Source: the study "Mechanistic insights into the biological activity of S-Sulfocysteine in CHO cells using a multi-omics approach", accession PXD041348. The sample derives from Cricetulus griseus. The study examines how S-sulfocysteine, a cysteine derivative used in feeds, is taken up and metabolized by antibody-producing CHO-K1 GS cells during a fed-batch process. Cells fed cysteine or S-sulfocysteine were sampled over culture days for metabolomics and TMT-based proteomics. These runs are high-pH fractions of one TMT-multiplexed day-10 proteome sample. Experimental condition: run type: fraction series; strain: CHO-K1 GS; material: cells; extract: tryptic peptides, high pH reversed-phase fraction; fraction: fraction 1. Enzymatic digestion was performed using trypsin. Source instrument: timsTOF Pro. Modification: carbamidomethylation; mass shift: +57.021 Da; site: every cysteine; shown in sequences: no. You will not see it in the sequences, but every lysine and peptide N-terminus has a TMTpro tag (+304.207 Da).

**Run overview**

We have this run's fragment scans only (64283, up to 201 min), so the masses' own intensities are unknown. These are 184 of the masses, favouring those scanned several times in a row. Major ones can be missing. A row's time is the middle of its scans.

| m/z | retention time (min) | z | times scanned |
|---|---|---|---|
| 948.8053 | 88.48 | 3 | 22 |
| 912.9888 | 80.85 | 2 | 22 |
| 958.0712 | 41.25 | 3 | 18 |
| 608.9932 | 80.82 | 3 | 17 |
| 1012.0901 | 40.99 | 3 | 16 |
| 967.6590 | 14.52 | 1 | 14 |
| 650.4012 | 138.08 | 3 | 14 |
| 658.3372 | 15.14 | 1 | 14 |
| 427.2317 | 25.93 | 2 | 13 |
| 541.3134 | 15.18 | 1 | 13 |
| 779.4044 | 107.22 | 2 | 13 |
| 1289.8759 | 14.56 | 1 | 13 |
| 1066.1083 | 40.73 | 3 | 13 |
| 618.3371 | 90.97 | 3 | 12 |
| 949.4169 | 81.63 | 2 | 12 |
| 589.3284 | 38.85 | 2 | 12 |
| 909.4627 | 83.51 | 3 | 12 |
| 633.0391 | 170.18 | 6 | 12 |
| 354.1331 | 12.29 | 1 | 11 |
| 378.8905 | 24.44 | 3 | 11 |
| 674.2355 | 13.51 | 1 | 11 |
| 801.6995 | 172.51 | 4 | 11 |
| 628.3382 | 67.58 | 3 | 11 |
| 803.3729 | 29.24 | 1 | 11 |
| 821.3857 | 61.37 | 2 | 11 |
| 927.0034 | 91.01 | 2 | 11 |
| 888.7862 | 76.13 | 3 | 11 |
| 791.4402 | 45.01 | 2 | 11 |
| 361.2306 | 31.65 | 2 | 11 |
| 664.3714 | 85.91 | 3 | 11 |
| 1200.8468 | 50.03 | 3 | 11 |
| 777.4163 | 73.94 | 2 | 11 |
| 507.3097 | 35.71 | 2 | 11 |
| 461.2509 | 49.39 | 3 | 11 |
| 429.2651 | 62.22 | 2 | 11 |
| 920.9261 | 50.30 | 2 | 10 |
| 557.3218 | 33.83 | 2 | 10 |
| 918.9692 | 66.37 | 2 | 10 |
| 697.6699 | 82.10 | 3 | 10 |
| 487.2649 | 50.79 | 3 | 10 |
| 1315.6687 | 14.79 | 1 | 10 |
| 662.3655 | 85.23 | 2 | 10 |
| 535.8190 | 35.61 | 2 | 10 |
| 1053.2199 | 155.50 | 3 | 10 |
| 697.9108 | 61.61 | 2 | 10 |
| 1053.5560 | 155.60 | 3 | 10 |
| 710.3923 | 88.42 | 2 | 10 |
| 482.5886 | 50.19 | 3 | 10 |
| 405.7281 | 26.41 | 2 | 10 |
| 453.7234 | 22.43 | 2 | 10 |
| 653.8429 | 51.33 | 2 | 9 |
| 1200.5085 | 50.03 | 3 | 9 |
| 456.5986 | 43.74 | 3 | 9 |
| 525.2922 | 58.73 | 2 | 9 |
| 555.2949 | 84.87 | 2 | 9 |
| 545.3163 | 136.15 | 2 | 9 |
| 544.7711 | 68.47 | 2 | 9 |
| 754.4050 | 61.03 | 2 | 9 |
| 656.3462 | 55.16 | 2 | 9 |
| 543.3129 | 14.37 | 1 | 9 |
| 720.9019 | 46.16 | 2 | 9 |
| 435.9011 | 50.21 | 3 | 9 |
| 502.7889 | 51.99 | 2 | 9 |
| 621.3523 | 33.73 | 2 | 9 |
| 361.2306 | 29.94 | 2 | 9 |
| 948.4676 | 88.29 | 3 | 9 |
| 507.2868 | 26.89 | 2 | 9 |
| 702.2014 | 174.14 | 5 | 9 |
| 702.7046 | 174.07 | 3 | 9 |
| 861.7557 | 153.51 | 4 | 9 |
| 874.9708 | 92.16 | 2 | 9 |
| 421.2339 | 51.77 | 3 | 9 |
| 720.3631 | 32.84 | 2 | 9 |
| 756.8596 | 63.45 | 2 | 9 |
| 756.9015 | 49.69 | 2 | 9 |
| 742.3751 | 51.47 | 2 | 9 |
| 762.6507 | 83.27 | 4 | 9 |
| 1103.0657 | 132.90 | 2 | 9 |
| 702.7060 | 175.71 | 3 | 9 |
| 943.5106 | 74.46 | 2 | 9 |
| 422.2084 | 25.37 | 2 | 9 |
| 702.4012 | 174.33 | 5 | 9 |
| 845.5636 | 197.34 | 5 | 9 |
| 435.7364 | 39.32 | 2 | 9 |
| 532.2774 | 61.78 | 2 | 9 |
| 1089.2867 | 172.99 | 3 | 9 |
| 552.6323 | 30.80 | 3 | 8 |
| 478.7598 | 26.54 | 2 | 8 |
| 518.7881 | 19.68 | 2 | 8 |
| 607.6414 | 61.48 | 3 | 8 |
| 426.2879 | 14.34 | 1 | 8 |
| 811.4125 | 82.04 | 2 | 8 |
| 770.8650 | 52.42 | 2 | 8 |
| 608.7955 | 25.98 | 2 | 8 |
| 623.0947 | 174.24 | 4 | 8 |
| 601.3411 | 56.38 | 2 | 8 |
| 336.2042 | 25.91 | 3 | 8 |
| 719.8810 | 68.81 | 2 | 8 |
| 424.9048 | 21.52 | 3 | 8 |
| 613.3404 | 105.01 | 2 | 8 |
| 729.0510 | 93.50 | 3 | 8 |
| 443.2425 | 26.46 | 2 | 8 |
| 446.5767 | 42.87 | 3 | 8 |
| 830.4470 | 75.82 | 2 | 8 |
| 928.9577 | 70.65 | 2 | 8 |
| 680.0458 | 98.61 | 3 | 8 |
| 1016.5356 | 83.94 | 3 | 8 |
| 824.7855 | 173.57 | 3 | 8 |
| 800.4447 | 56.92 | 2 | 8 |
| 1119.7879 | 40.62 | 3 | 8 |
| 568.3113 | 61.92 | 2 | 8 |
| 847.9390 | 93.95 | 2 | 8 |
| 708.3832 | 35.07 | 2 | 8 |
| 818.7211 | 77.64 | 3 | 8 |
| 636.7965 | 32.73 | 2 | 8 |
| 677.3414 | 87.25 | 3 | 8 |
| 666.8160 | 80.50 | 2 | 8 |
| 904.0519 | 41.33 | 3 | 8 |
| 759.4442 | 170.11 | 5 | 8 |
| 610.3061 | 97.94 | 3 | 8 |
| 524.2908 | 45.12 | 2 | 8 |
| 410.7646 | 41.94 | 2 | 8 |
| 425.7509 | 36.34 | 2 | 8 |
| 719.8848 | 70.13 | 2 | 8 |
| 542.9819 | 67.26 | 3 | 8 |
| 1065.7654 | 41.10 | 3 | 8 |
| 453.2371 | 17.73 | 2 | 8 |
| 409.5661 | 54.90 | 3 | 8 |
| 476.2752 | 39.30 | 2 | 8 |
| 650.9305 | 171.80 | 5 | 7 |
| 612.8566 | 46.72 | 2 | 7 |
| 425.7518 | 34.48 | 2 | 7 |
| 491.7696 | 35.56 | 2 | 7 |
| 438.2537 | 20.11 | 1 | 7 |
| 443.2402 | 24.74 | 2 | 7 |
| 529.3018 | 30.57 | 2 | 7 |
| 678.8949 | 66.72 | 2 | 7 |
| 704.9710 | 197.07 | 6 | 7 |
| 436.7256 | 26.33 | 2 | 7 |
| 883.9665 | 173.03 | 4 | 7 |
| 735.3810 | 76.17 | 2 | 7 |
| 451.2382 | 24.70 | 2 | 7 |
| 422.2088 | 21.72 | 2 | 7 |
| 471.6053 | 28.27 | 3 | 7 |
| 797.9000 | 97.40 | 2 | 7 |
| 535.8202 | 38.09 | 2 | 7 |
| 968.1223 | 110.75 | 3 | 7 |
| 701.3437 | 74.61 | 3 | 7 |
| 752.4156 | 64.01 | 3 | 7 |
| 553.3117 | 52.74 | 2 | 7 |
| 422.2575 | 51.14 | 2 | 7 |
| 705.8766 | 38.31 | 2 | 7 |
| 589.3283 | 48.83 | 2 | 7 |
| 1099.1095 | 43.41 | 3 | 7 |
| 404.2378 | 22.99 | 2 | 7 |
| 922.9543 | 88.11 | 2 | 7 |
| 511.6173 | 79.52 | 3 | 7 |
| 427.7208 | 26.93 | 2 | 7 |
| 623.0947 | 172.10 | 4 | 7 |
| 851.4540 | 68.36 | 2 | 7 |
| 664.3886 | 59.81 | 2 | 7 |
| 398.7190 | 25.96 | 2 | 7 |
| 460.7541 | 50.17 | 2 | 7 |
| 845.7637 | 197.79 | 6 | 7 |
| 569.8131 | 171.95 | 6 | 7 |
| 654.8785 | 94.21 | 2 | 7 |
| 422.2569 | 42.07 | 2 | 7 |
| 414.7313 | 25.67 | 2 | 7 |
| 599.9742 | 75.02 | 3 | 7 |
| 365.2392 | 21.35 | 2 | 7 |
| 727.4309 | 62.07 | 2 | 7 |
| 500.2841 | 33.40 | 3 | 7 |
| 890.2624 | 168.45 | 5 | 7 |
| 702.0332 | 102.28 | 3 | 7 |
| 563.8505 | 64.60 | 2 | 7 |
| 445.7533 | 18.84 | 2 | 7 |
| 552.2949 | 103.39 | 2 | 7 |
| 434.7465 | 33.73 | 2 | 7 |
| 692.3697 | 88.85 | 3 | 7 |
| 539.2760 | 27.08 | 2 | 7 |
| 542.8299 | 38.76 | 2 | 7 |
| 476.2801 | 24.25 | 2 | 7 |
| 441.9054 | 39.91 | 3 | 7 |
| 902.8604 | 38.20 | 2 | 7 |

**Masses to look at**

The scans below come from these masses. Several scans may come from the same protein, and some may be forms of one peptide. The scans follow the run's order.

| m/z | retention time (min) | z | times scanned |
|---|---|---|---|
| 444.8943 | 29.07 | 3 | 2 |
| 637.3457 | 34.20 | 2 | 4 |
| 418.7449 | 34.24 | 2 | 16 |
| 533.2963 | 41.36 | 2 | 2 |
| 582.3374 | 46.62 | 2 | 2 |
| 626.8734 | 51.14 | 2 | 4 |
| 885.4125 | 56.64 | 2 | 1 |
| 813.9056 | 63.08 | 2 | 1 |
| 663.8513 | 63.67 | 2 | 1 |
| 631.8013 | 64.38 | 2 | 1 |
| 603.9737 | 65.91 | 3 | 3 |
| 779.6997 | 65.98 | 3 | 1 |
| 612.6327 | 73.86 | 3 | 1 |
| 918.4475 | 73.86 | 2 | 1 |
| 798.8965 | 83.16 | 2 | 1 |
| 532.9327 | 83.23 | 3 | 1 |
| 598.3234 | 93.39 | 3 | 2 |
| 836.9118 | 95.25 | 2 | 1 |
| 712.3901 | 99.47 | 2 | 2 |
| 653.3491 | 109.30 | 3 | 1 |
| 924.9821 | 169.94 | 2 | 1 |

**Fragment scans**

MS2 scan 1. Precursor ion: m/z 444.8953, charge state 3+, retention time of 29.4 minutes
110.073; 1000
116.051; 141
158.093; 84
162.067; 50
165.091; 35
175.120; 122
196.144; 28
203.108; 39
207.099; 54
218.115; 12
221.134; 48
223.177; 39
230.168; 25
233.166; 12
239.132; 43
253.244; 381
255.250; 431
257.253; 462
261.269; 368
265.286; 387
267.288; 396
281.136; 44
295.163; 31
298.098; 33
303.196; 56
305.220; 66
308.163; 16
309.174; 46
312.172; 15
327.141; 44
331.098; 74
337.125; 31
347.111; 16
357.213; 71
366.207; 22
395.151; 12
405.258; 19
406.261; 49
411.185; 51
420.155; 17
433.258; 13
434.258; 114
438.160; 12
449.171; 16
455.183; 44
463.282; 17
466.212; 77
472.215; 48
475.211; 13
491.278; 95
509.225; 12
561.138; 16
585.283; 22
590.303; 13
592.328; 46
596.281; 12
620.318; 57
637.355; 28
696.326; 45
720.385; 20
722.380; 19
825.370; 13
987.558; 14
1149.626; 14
Peptide: EGEQLCHR
Confidence: good
From: DEP domain-containing mTOR-interacting protein isoform X2 (Deptor, A0A9J7HAB6)
Assignments: y1 (175.12), y2 (312.17), y3 (472.22), y4 (585.28), b1 (434.26), b2 (491.28), b3 (620.32), y1-17 (158.09), y3-17 (455.18), y5-17 (696.33), y6-17 (825.37), a1 (406.26), a2 (463.28), a3 (592.33), immonium H (110.07)

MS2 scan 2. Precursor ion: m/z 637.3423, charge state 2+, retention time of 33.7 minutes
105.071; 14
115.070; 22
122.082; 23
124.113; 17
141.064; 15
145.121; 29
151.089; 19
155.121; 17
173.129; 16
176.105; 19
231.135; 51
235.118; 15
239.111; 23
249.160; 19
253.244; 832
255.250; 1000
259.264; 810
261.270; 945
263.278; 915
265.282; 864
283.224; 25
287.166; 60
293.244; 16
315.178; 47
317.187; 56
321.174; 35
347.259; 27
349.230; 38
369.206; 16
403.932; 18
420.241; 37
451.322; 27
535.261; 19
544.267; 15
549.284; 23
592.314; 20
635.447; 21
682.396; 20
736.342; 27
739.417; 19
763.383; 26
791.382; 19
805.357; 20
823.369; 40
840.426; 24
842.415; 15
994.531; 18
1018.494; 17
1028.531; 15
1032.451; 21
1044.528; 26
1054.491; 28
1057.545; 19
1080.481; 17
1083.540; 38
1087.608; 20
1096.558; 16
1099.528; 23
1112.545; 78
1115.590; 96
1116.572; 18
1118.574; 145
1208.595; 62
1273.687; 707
Peptide: DDGGSSK
Confidence: good
From: G patch domain containing 8 (Gpatch8, G3HLK6)
Assignments: y1 (451.32), y4 (682.40), y5 (739.42), b1 (420.24), b2 (535.26), b5 (736.34), b6 (823.37), b6-18 (805.36)

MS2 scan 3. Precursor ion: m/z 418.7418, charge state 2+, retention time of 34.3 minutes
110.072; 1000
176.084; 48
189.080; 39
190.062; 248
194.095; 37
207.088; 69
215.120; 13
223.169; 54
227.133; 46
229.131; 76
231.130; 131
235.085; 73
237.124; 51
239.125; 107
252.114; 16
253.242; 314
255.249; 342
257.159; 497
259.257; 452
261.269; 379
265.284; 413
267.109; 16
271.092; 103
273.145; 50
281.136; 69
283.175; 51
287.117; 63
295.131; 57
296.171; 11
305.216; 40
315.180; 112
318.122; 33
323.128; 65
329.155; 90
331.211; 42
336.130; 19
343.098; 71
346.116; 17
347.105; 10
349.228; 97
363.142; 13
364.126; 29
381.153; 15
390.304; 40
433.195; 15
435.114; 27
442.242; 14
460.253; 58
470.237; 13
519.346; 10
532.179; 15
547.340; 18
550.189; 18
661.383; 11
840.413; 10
Peptide: unknown

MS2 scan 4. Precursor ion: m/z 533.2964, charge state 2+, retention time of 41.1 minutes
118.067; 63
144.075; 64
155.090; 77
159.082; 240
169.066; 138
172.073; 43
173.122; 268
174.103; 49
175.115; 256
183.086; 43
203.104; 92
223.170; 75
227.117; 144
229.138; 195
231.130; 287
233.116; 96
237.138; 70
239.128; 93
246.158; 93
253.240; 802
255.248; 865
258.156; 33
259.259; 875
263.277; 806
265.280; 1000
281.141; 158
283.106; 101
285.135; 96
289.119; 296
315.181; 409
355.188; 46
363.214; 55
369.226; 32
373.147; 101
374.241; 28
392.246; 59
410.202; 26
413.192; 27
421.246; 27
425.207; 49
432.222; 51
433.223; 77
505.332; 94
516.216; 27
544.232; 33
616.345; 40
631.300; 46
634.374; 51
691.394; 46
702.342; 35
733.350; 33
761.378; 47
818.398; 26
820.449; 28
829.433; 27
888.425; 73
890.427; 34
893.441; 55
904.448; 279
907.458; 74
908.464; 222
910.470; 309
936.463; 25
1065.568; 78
Peptide: SLEGEAR
Confidence: tentative
From: Prolyl endopeptidase (Prep, A0A9J7FDP9), if the peptide is right
Assignments: y2 (246.16), y4 (432.22), b1 (392.25), b2 (505.33), b3 (634.37), b4 (691.39), b5 (820.45), y5-17 (544.23)

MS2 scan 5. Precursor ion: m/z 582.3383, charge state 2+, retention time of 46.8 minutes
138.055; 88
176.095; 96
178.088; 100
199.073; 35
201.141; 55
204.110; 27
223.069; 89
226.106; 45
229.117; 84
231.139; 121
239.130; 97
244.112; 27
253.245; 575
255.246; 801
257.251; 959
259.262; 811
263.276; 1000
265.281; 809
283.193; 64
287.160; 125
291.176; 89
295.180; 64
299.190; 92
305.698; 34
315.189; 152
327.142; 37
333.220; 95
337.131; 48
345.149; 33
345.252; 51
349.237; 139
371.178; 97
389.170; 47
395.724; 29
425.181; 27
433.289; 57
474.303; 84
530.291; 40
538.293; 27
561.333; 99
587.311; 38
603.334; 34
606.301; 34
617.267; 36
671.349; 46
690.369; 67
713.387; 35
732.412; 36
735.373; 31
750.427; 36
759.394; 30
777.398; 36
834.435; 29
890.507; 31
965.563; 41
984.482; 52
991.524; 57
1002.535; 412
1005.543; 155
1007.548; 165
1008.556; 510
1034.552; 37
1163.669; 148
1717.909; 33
Peptide: QQESLVR
Confidence: good
From: 2-oxoisovalerate dehydrogenase subunit alpha (Bckdha, A0A8C2MH58)
Assignments: y4 (474.30), b2 (561.33), b3 (690.37), b4 (777.40), b5 (890.51), y6-18 (713.39), b4-18 (759.39), precursor (1163.67)

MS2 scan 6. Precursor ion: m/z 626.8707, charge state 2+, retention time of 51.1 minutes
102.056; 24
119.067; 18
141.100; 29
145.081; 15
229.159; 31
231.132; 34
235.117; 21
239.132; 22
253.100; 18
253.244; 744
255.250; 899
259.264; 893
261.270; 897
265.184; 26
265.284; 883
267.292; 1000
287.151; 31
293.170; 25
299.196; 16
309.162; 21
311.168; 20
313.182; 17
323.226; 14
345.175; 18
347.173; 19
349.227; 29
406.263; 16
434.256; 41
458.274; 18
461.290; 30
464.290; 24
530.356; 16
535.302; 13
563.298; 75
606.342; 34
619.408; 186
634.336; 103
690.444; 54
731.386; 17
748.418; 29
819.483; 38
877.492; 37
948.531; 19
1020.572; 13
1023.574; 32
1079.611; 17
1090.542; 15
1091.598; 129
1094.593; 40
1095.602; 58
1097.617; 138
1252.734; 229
Peptide: unknown

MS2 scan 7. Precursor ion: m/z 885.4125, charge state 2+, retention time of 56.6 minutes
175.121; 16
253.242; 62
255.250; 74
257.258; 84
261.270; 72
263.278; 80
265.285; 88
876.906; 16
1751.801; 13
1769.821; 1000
Peptide: DNATMQNGGECLR
Confidence: tentative
From: Importin-9 isoform X1 (Ipo9, A0A9J7G467), if the peptide is right
Assignments: y1 (175.12), precursor-17^2+ (876.91), precursor (1769.82)

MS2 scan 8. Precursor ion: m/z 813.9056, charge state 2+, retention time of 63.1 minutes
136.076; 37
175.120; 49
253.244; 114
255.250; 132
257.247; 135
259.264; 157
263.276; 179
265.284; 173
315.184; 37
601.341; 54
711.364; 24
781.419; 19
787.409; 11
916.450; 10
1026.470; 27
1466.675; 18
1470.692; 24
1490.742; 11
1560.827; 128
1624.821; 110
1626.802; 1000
Peptide: YQDEADQNALR
Confidence: good
From: General transcription factor III C 1 (Gtf3c1, A0A8C2LGB1)
Assignments: y1 (175.12), y5 (601.34), y7 (787.41), y8 (916.45), b3 (711.36), b6 (1026.47), precursor (1626.80), immonium Y (136.08)

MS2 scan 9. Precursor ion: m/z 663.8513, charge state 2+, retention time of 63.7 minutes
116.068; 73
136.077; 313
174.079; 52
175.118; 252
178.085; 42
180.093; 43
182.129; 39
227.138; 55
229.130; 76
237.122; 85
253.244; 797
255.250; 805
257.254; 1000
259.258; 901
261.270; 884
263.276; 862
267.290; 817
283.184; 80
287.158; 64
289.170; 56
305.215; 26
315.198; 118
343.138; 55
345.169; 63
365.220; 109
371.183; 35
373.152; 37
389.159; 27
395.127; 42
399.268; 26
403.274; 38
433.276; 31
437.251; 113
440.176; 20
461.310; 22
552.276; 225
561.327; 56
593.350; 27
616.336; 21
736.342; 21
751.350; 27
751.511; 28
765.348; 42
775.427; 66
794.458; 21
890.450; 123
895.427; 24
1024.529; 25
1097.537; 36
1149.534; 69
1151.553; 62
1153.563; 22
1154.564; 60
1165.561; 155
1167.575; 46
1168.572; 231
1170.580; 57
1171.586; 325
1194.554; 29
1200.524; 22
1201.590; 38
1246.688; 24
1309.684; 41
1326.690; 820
Peptide: QQVDDYVR
Confidence: good
From: IQ calmodulin-binding motif-containing protein 1 (Iqcb1, G3HAJ2)
Assignments: y1 (175.12), y3 (437.25), y4 (552.28), b1 (433.28), b2 (561.33), b4 (775.43), b5 (890.45), precursor (1326.69), immonium Y (136.08), tag ion (305.22)

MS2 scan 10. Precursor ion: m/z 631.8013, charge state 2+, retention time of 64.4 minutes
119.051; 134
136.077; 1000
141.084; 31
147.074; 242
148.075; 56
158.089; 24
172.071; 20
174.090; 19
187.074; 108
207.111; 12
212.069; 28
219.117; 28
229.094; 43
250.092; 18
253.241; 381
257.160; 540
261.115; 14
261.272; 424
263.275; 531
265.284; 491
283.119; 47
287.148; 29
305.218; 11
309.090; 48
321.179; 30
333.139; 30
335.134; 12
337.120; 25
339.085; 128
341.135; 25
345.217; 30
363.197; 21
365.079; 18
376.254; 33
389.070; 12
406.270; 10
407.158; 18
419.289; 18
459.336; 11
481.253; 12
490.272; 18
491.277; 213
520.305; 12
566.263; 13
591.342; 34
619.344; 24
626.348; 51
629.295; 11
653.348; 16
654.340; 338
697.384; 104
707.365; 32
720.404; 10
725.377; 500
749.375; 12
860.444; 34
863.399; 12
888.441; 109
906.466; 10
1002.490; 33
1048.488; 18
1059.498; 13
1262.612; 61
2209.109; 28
Peptide: ADYAYNGGQ
Confidence: firm
From: Protein unc-119 homolog B isoform X2 (Unc119b, A0A8C2N1T9)
Assignments: y1 (147.07), y3 (261.12), b1 (376.25), b2 (491.28), b3 (654.34), b4 (725.38), b5 (888.44), b6 (1002.49), b7 (1059.50), y2-17 (187.07), b4-18 (707.37), a3 (626.35), a4 (697.38), a5 (860.44), internal NG (172.07), internal NGG (229.09), internal YNG (335.13), immonium Y (136.08)

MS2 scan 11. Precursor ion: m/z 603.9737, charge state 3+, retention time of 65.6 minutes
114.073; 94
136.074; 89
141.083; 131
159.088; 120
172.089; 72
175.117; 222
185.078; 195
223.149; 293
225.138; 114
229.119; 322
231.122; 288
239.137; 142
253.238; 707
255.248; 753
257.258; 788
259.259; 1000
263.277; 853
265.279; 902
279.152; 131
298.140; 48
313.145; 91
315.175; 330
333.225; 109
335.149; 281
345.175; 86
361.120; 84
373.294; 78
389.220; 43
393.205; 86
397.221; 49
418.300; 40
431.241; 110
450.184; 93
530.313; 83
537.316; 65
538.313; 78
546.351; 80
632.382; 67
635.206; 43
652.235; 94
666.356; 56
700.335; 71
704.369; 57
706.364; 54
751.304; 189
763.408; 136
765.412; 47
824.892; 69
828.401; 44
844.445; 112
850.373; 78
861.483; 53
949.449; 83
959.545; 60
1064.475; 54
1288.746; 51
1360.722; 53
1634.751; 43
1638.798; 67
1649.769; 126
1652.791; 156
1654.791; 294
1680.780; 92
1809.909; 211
Peptide: GRVEDVVVSDDCR
Confidence: good
From: Glucosamine 6-phosphate N-acetyltransferase (Gnpnat1, G3I6H6)
Assignments: y1 (175.12), y2 (335.15), y3 (450.18), y5 (652.24), y6 (751.30), y7 (850.37), y8 (949.45), y9 (1064.48), b5 (861.48), b5^2+ (431.24), b7^2+ (530.31), b10 (1360.72), y5-17 (635.21), b5-17 (844.45), precursor (1809.91)

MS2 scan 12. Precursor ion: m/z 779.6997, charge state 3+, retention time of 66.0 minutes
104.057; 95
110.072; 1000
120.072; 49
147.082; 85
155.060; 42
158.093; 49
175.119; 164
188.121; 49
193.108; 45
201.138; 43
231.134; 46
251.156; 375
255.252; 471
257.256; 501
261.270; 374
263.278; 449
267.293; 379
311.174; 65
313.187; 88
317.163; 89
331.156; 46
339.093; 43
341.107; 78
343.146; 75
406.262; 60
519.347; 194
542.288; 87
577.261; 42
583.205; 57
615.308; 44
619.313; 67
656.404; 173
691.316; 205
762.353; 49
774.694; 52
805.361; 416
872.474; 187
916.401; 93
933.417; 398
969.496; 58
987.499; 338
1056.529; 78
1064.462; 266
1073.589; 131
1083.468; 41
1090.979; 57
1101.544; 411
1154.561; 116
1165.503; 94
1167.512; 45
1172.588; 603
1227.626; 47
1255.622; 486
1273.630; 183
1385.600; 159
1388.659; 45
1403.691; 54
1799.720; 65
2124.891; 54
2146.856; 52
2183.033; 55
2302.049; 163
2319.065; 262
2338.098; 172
Peptide: TLHTDDNATMQNGGECLR
Confidence: firm
From: Importin-9 isoform X1 (Ipo9, A0A9J7G467)
Assignments: y1 (175.12), y6 (691.32), y7 (805.36), y8 (933.42), y9 (1064.46), y10 (1165.50), b1 (406.26), b2 (519.35), b3 (656.40), b5 (872.47), b6 (987.50), b7 (1101.54), b8 (1172.59), b9 (1273.63), y1-17 (158.09), y8-17 (916.40), b6-18 (969.50), b8-18 (1154.56), b9-18 (1255.62), immonium H (110.07)

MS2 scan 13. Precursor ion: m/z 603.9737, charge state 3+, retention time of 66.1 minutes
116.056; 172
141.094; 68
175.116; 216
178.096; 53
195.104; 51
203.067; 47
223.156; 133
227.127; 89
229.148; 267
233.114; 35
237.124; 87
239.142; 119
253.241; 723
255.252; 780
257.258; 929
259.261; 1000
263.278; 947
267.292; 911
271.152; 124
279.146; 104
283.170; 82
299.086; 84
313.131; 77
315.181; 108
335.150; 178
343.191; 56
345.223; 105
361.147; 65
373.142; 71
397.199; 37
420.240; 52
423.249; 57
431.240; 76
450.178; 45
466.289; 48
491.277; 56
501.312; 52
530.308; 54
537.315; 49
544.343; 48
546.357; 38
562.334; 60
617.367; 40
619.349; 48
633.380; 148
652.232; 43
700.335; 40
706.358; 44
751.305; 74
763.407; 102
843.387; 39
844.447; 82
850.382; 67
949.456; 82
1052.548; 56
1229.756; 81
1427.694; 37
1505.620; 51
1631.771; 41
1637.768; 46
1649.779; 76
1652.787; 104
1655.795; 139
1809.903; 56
Same precursor as scan 11 and at about the same time. Shared peaks include that scan's b7^2+, y1, y2, y3, y5, y6, y7 and y8.
Peptide: GRVEDVVVSDDCR
Confidence: good
From: Glucosamine 6-phosphate N-acetyltransferase (Gnpnat1, G3I6H6)
Assignments: y1 (175.12), y2 (335.15), y3 (450.18), y5 (652.23), y6 (751.31), y7 (850.38), y8 (949.46), b5^2+ (431.24), b7^2+ (530.31), b2-17 (501.31), b5-17 (844.45), precursor (1809.90)

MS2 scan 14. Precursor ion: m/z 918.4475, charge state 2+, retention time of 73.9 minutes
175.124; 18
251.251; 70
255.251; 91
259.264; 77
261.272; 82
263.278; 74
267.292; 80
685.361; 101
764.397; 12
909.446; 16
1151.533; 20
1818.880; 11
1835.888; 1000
Peptide: ICADQGSDPEGNLR
Confidence: tentative
From: General transcription factor III C 1 (Gtf3c1, A0A8C2LGB1), if the peptide is right
Assignments: y6 (685.36), b4 (764.40), b8 (1151.53), precursor-18^2+ (909.45), precursor (1835.89)

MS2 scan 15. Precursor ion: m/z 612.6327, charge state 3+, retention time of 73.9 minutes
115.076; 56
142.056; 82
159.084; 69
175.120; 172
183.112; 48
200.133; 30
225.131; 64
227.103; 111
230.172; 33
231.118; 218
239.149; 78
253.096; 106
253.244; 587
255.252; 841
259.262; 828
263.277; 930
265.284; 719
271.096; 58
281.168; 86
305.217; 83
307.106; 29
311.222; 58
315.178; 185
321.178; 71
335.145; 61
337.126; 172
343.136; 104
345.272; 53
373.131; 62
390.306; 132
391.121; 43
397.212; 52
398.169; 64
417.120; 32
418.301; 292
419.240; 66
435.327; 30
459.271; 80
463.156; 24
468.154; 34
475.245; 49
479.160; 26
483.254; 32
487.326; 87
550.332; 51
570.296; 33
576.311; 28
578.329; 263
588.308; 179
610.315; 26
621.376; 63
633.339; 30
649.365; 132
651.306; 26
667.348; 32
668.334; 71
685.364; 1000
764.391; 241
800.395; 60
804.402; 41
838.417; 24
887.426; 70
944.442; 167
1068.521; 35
Peptide: ICADQGSDPEGNLR
Confidence: firm
From: General transcription factor III C 1 (Gtf3c1, A0A8C2LGB1)
Assignments: y1 (175.12), y4 (459.27), y5 (588.31), y6 (685.36), y7 (800.40), y8 (887.43), y9 (944.44), b1 (418.30), b2 (578.33), b3 (649.37), b4 (764.39), y5-18 (570.30), y6-18 (667.35), y6-17 (668.33), a1 (390.31), a2 (550.33), a3 (621.38), internal PEGN (398.17), tag ion (305.22)

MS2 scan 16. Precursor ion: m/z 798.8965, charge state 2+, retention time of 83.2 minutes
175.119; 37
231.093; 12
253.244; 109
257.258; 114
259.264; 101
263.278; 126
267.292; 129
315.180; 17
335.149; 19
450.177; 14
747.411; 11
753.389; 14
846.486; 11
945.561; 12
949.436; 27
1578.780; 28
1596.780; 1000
Compared with scan 11, this peptide measures about 213.12 Da lighter. Shared peaks include that scan's y1, y2, y3 and y8.
Peptide: VEDVVVSDDCR
Confidence: good
From: Glucosamine 6-phosphate N-acetyltransferase (Gnpnat1, G3I6H6)
Assignments: y1 (175.12), y2 (335.15), y3 (450.18), y8 (949.44), b4 (747.41), b5 (846.49), b6 (945.56), precursor (1596.78)

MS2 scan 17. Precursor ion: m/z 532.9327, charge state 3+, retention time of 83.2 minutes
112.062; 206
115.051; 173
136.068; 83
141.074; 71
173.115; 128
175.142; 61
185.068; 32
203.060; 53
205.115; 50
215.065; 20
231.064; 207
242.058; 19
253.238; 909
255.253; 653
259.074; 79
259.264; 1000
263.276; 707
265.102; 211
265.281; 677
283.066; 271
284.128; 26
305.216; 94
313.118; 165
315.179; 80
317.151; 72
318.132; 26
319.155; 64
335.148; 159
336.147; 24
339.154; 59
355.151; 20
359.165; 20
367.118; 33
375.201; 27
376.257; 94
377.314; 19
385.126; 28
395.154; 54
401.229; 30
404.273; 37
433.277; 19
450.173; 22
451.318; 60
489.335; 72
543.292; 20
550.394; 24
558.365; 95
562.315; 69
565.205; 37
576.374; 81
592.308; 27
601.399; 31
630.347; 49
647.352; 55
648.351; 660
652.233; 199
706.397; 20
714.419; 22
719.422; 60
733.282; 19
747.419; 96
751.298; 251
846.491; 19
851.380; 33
Same neutral mass as scan 16, at another charge and at about the same time. The peaks in common include that scan's b4, b5, y2 and y3.
Peptide: VEDVVVSDDCR
Confidence: firm
From: Glucosamine 6-phosphate N-acetyltransferase (Gnpnat1, G3I6H6)
Assignments: y2 (335.15), y3 (450.17), y4 (565.21), y5 (652.23), y6 (751.30), y8^3+ (317.15), b3 (648.35), b4 (747.42), b5 (846.49), y6-18 (733.28), b3-18 (630.35), a4 (719.42), tag ion (305.22)

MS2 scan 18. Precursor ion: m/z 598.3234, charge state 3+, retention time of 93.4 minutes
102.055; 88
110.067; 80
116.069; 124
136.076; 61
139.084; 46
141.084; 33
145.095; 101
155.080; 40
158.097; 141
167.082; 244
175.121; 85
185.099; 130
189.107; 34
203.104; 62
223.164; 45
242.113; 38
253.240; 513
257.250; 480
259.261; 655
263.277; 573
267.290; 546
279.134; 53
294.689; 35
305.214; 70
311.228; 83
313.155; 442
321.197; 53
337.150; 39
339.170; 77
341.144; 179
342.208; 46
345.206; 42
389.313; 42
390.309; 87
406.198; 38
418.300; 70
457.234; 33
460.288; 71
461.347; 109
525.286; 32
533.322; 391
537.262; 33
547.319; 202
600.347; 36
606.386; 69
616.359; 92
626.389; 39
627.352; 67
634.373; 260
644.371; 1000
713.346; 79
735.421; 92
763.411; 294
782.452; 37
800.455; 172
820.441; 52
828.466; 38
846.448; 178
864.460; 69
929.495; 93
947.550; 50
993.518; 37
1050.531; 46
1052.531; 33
Peptide: LDTETEGVPSTAIR
Confidence: firm
From: Cyclin-dependent kinase 2 (CDK2, O55076)
Assignments: y1 (175.12), y4 (460.29), y5 (547.32), y6 (644.37), y8 (800.46), y9 (929.50), b1 (418.30), b2 (533.32), b3 (634.37), b4 (763.41), b5 (864.46), b6 (993.52), b7 (1050.53), y3-17 (342.21), y6-17 (627.35), y8-18 (782.45), b3-18 (616.36), b5-18 (846.45), a1 (390.31), a3 (606.39), a4 (735.42), immonium E (102.06), tag ion (305.21)

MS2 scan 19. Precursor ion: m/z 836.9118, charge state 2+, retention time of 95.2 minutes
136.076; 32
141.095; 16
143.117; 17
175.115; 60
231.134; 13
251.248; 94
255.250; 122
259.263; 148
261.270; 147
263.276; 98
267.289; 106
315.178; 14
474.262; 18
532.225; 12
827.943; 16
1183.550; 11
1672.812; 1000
Peptide: GEEIYGMDEGIR
Confidence: tentative
From: Importin-9 isoform X1 (Ipo9, A0A9J7G467), if the peptide is right
Assignments: y4 (474.26), precursor (1672.81), immonium Y (136.08)

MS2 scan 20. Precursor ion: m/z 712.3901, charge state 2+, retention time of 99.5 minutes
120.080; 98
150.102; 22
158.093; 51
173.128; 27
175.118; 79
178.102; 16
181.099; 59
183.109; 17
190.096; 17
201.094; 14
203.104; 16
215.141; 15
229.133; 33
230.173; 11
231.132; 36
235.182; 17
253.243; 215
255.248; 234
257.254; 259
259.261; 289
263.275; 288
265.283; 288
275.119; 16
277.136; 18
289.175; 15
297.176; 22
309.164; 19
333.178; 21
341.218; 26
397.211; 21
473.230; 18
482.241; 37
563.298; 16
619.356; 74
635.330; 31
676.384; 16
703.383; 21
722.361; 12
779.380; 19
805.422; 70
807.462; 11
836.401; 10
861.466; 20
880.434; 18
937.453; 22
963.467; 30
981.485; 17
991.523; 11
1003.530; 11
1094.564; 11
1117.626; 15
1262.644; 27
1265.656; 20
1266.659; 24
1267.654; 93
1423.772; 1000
Peptide: EELEPTVFR
Confidence: good
From: Prolyl endopeptidase (Prep, A0A9J7FDP9)
Assignments: y1 (175.12), y5 (619.36), y7 (861.47), b2 (563.30), b3 (676.38), b4 (805.42), b6 (1003.53), y1-17 (158.09), precursor-18^2+ (703.38), precursor (1423.77), immonium F (120.08)

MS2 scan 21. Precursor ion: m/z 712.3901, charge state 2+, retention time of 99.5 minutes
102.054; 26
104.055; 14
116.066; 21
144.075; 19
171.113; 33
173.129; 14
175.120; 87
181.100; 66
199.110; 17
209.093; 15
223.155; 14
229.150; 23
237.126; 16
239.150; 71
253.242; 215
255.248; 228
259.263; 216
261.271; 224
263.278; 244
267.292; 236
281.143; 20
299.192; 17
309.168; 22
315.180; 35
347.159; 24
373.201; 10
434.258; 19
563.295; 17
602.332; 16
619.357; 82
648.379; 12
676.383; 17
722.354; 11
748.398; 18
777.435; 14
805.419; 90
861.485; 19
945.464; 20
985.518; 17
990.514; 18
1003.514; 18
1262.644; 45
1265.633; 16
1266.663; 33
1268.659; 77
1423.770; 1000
Same precursor as scan 20 and at about the same time. The peaks in common include that scan's b2, b3, b4, b6, y1, y5 and y7.
Peptide: EELEPTVFR
Confidence: good
From: Prolyl endopeptidase (Prep, A0A9J7FDP9)
Assignments: y1 (175.12), y5 (619.36), y6 (748.40), y7 (861.49), y8 (990.51), b1 (434.26), b2 (563.30), b3 (676.38), b4 (805.42), b6 (1003.51), y5-17 (602.33), b6-18 (985.52), a3 (648.38), a4 (777.44), precursor (1423.77), immonium E (102.05)

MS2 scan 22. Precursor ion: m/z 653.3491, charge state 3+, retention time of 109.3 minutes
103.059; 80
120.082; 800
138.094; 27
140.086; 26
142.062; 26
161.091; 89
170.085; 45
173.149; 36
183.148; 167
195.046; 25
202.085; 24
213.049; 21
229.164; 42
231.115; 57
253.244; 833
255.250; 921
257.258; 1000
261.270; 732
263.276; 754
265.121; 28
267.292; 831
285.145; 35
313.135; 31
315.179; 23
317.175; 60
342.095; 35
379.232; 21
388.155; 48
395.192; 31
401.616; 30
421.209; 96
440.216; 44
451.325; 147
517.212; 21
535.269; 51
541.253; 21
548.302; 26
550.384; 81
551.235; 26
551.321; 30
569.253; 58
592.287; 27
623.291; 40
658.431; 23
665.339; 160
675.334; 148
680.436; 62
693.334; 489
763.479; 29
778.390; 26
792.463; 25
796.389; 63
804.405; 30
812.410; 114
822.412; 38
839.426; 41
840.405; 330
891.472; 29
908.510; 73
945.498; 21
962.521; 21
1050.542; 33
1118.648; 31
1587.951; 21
Peptide: DDGTFPLDNEVK
Confidence: firm
From: DEP domain-containing mTOR-interacting protein isoform X2 (Deptor, A0A9J7HAB6)
Assignments: y1 (451.33), y2 (550.38), y5 (908.51), y7 (1118.65), b2 (535.27), b3 (592.29), b4 (693.33), b5 (840.41), b7 (1050.54), y5-17 (891.47), b4-18 (675.33), a4 (665.34), a5 (812.41), internal PLDN (440.22), internal PLDNE (569.25), immonium F (120.08)

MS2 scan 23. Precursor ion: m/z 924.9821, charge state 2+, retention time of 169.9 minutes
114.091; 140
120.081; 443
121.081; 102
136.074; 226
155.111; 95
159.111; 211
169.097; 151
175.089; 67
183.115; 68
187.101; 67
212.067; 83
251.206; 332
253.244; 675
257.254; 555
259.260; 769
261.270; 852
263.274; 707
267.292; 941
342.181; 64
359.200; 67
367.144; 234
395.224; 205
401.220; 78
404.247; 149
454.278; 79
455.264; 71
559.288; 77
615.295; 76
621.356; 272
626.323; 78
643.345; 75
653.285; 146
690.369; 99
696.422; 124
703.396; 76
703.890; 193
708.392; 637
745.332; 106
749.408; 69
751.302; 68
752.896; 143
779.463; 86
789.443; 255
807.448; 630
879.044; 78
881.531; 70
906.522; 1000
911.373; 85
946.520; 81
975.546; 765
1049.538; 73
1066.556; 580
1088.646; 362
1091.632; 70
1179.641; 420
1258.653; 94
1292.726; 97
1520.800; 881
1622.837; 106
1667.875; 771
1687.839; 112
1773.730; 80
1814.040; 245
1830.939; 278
Peptide: none found

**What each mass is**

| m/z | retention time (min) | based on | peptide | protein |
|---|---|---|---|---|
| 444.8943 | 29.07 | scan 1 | EGEQLCHR | Deptor |
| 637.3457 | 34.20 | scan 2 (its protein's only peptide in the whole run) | DDGGSSK | Gpatch8 (rests on one peptide) |
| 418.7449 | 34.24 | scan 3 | unassigned | - |
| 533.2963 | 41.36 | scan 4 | SLEGEAR (only a guess) | Prep, if the peptide is right |
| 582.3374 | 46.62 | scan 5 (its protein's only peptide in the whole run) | QQESLVR | Bckdha (rests on one peptide) |
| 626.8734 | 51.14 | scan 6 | unassigned | - |
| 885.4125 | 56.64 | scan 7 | DNATMQNGGECLR (uncertain) | Ipo9, if the peptide is right |
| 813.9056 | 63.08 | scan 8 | YQDEADQNALR | Gtf3c1 |
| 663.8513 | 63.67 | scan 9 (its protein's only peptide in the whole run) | QQVDDYVR | Iqcb1 (rests on one peptide) |
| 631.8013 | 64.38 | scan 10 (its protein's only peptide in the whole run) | ADYAYNGGQ | Unc119b (rests on one peptide) |
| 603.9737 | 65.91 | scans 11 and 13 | GRVEDVVVSDDCR | Gnpnat1 |
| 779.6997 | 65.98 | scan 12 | TLHTDDNATMQNGGECLR | Ipo9 |
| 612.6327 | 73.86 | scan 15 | ICADQGSDPEGNLR | Gtf3c1 |
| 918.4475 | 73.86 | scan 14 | ICADQGSDPEGNLR (uncertain) | Gtf3c1, if the peptide is right |
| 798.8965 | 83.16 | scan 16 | VEDVVVSDDCR | Gnpnat1 |
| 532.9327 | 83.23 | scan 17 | VEDVVVSDDCR | Gnpnat1 |
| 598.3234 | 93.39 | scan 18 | LDTETEGVPSTAIR | CDK2 |
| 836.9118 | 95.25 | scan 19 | GEEIYGMDEGIR (uncertain) | Ipo9, if the peptide is right |
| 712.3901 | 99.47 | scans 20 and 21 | EELEPTVFR | Prep |
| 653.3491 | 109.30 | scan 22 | DDGTFPLDNEVK | Deptor |
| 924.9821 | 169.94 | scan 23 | unassigned | - |

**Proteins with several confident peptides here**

- Scans 1 and 22: 2 peptides of DEP domain-containing mTOR-interacting protein isoform X2 (Deptor, A0A9J7HAB6). These scans cover residues 118-129 and 183-190 of its 427 residues.
- Scans 8 and 15: 2 peptides of General transcription factor III C 1 (Gtf3c1, A0A8C2LGB1). These scans cover residues 1058-1071 and 1241-1251 of its 2106 residues. Scan 14 may belong here too.
- Scans 11, 13, 16 and 17: 2 peptides of Glucosamine 6-phosphate N-acetyltransferase (Gnpnat1, G3I6H6). These scans cover residues 117-129 of its 184 residues.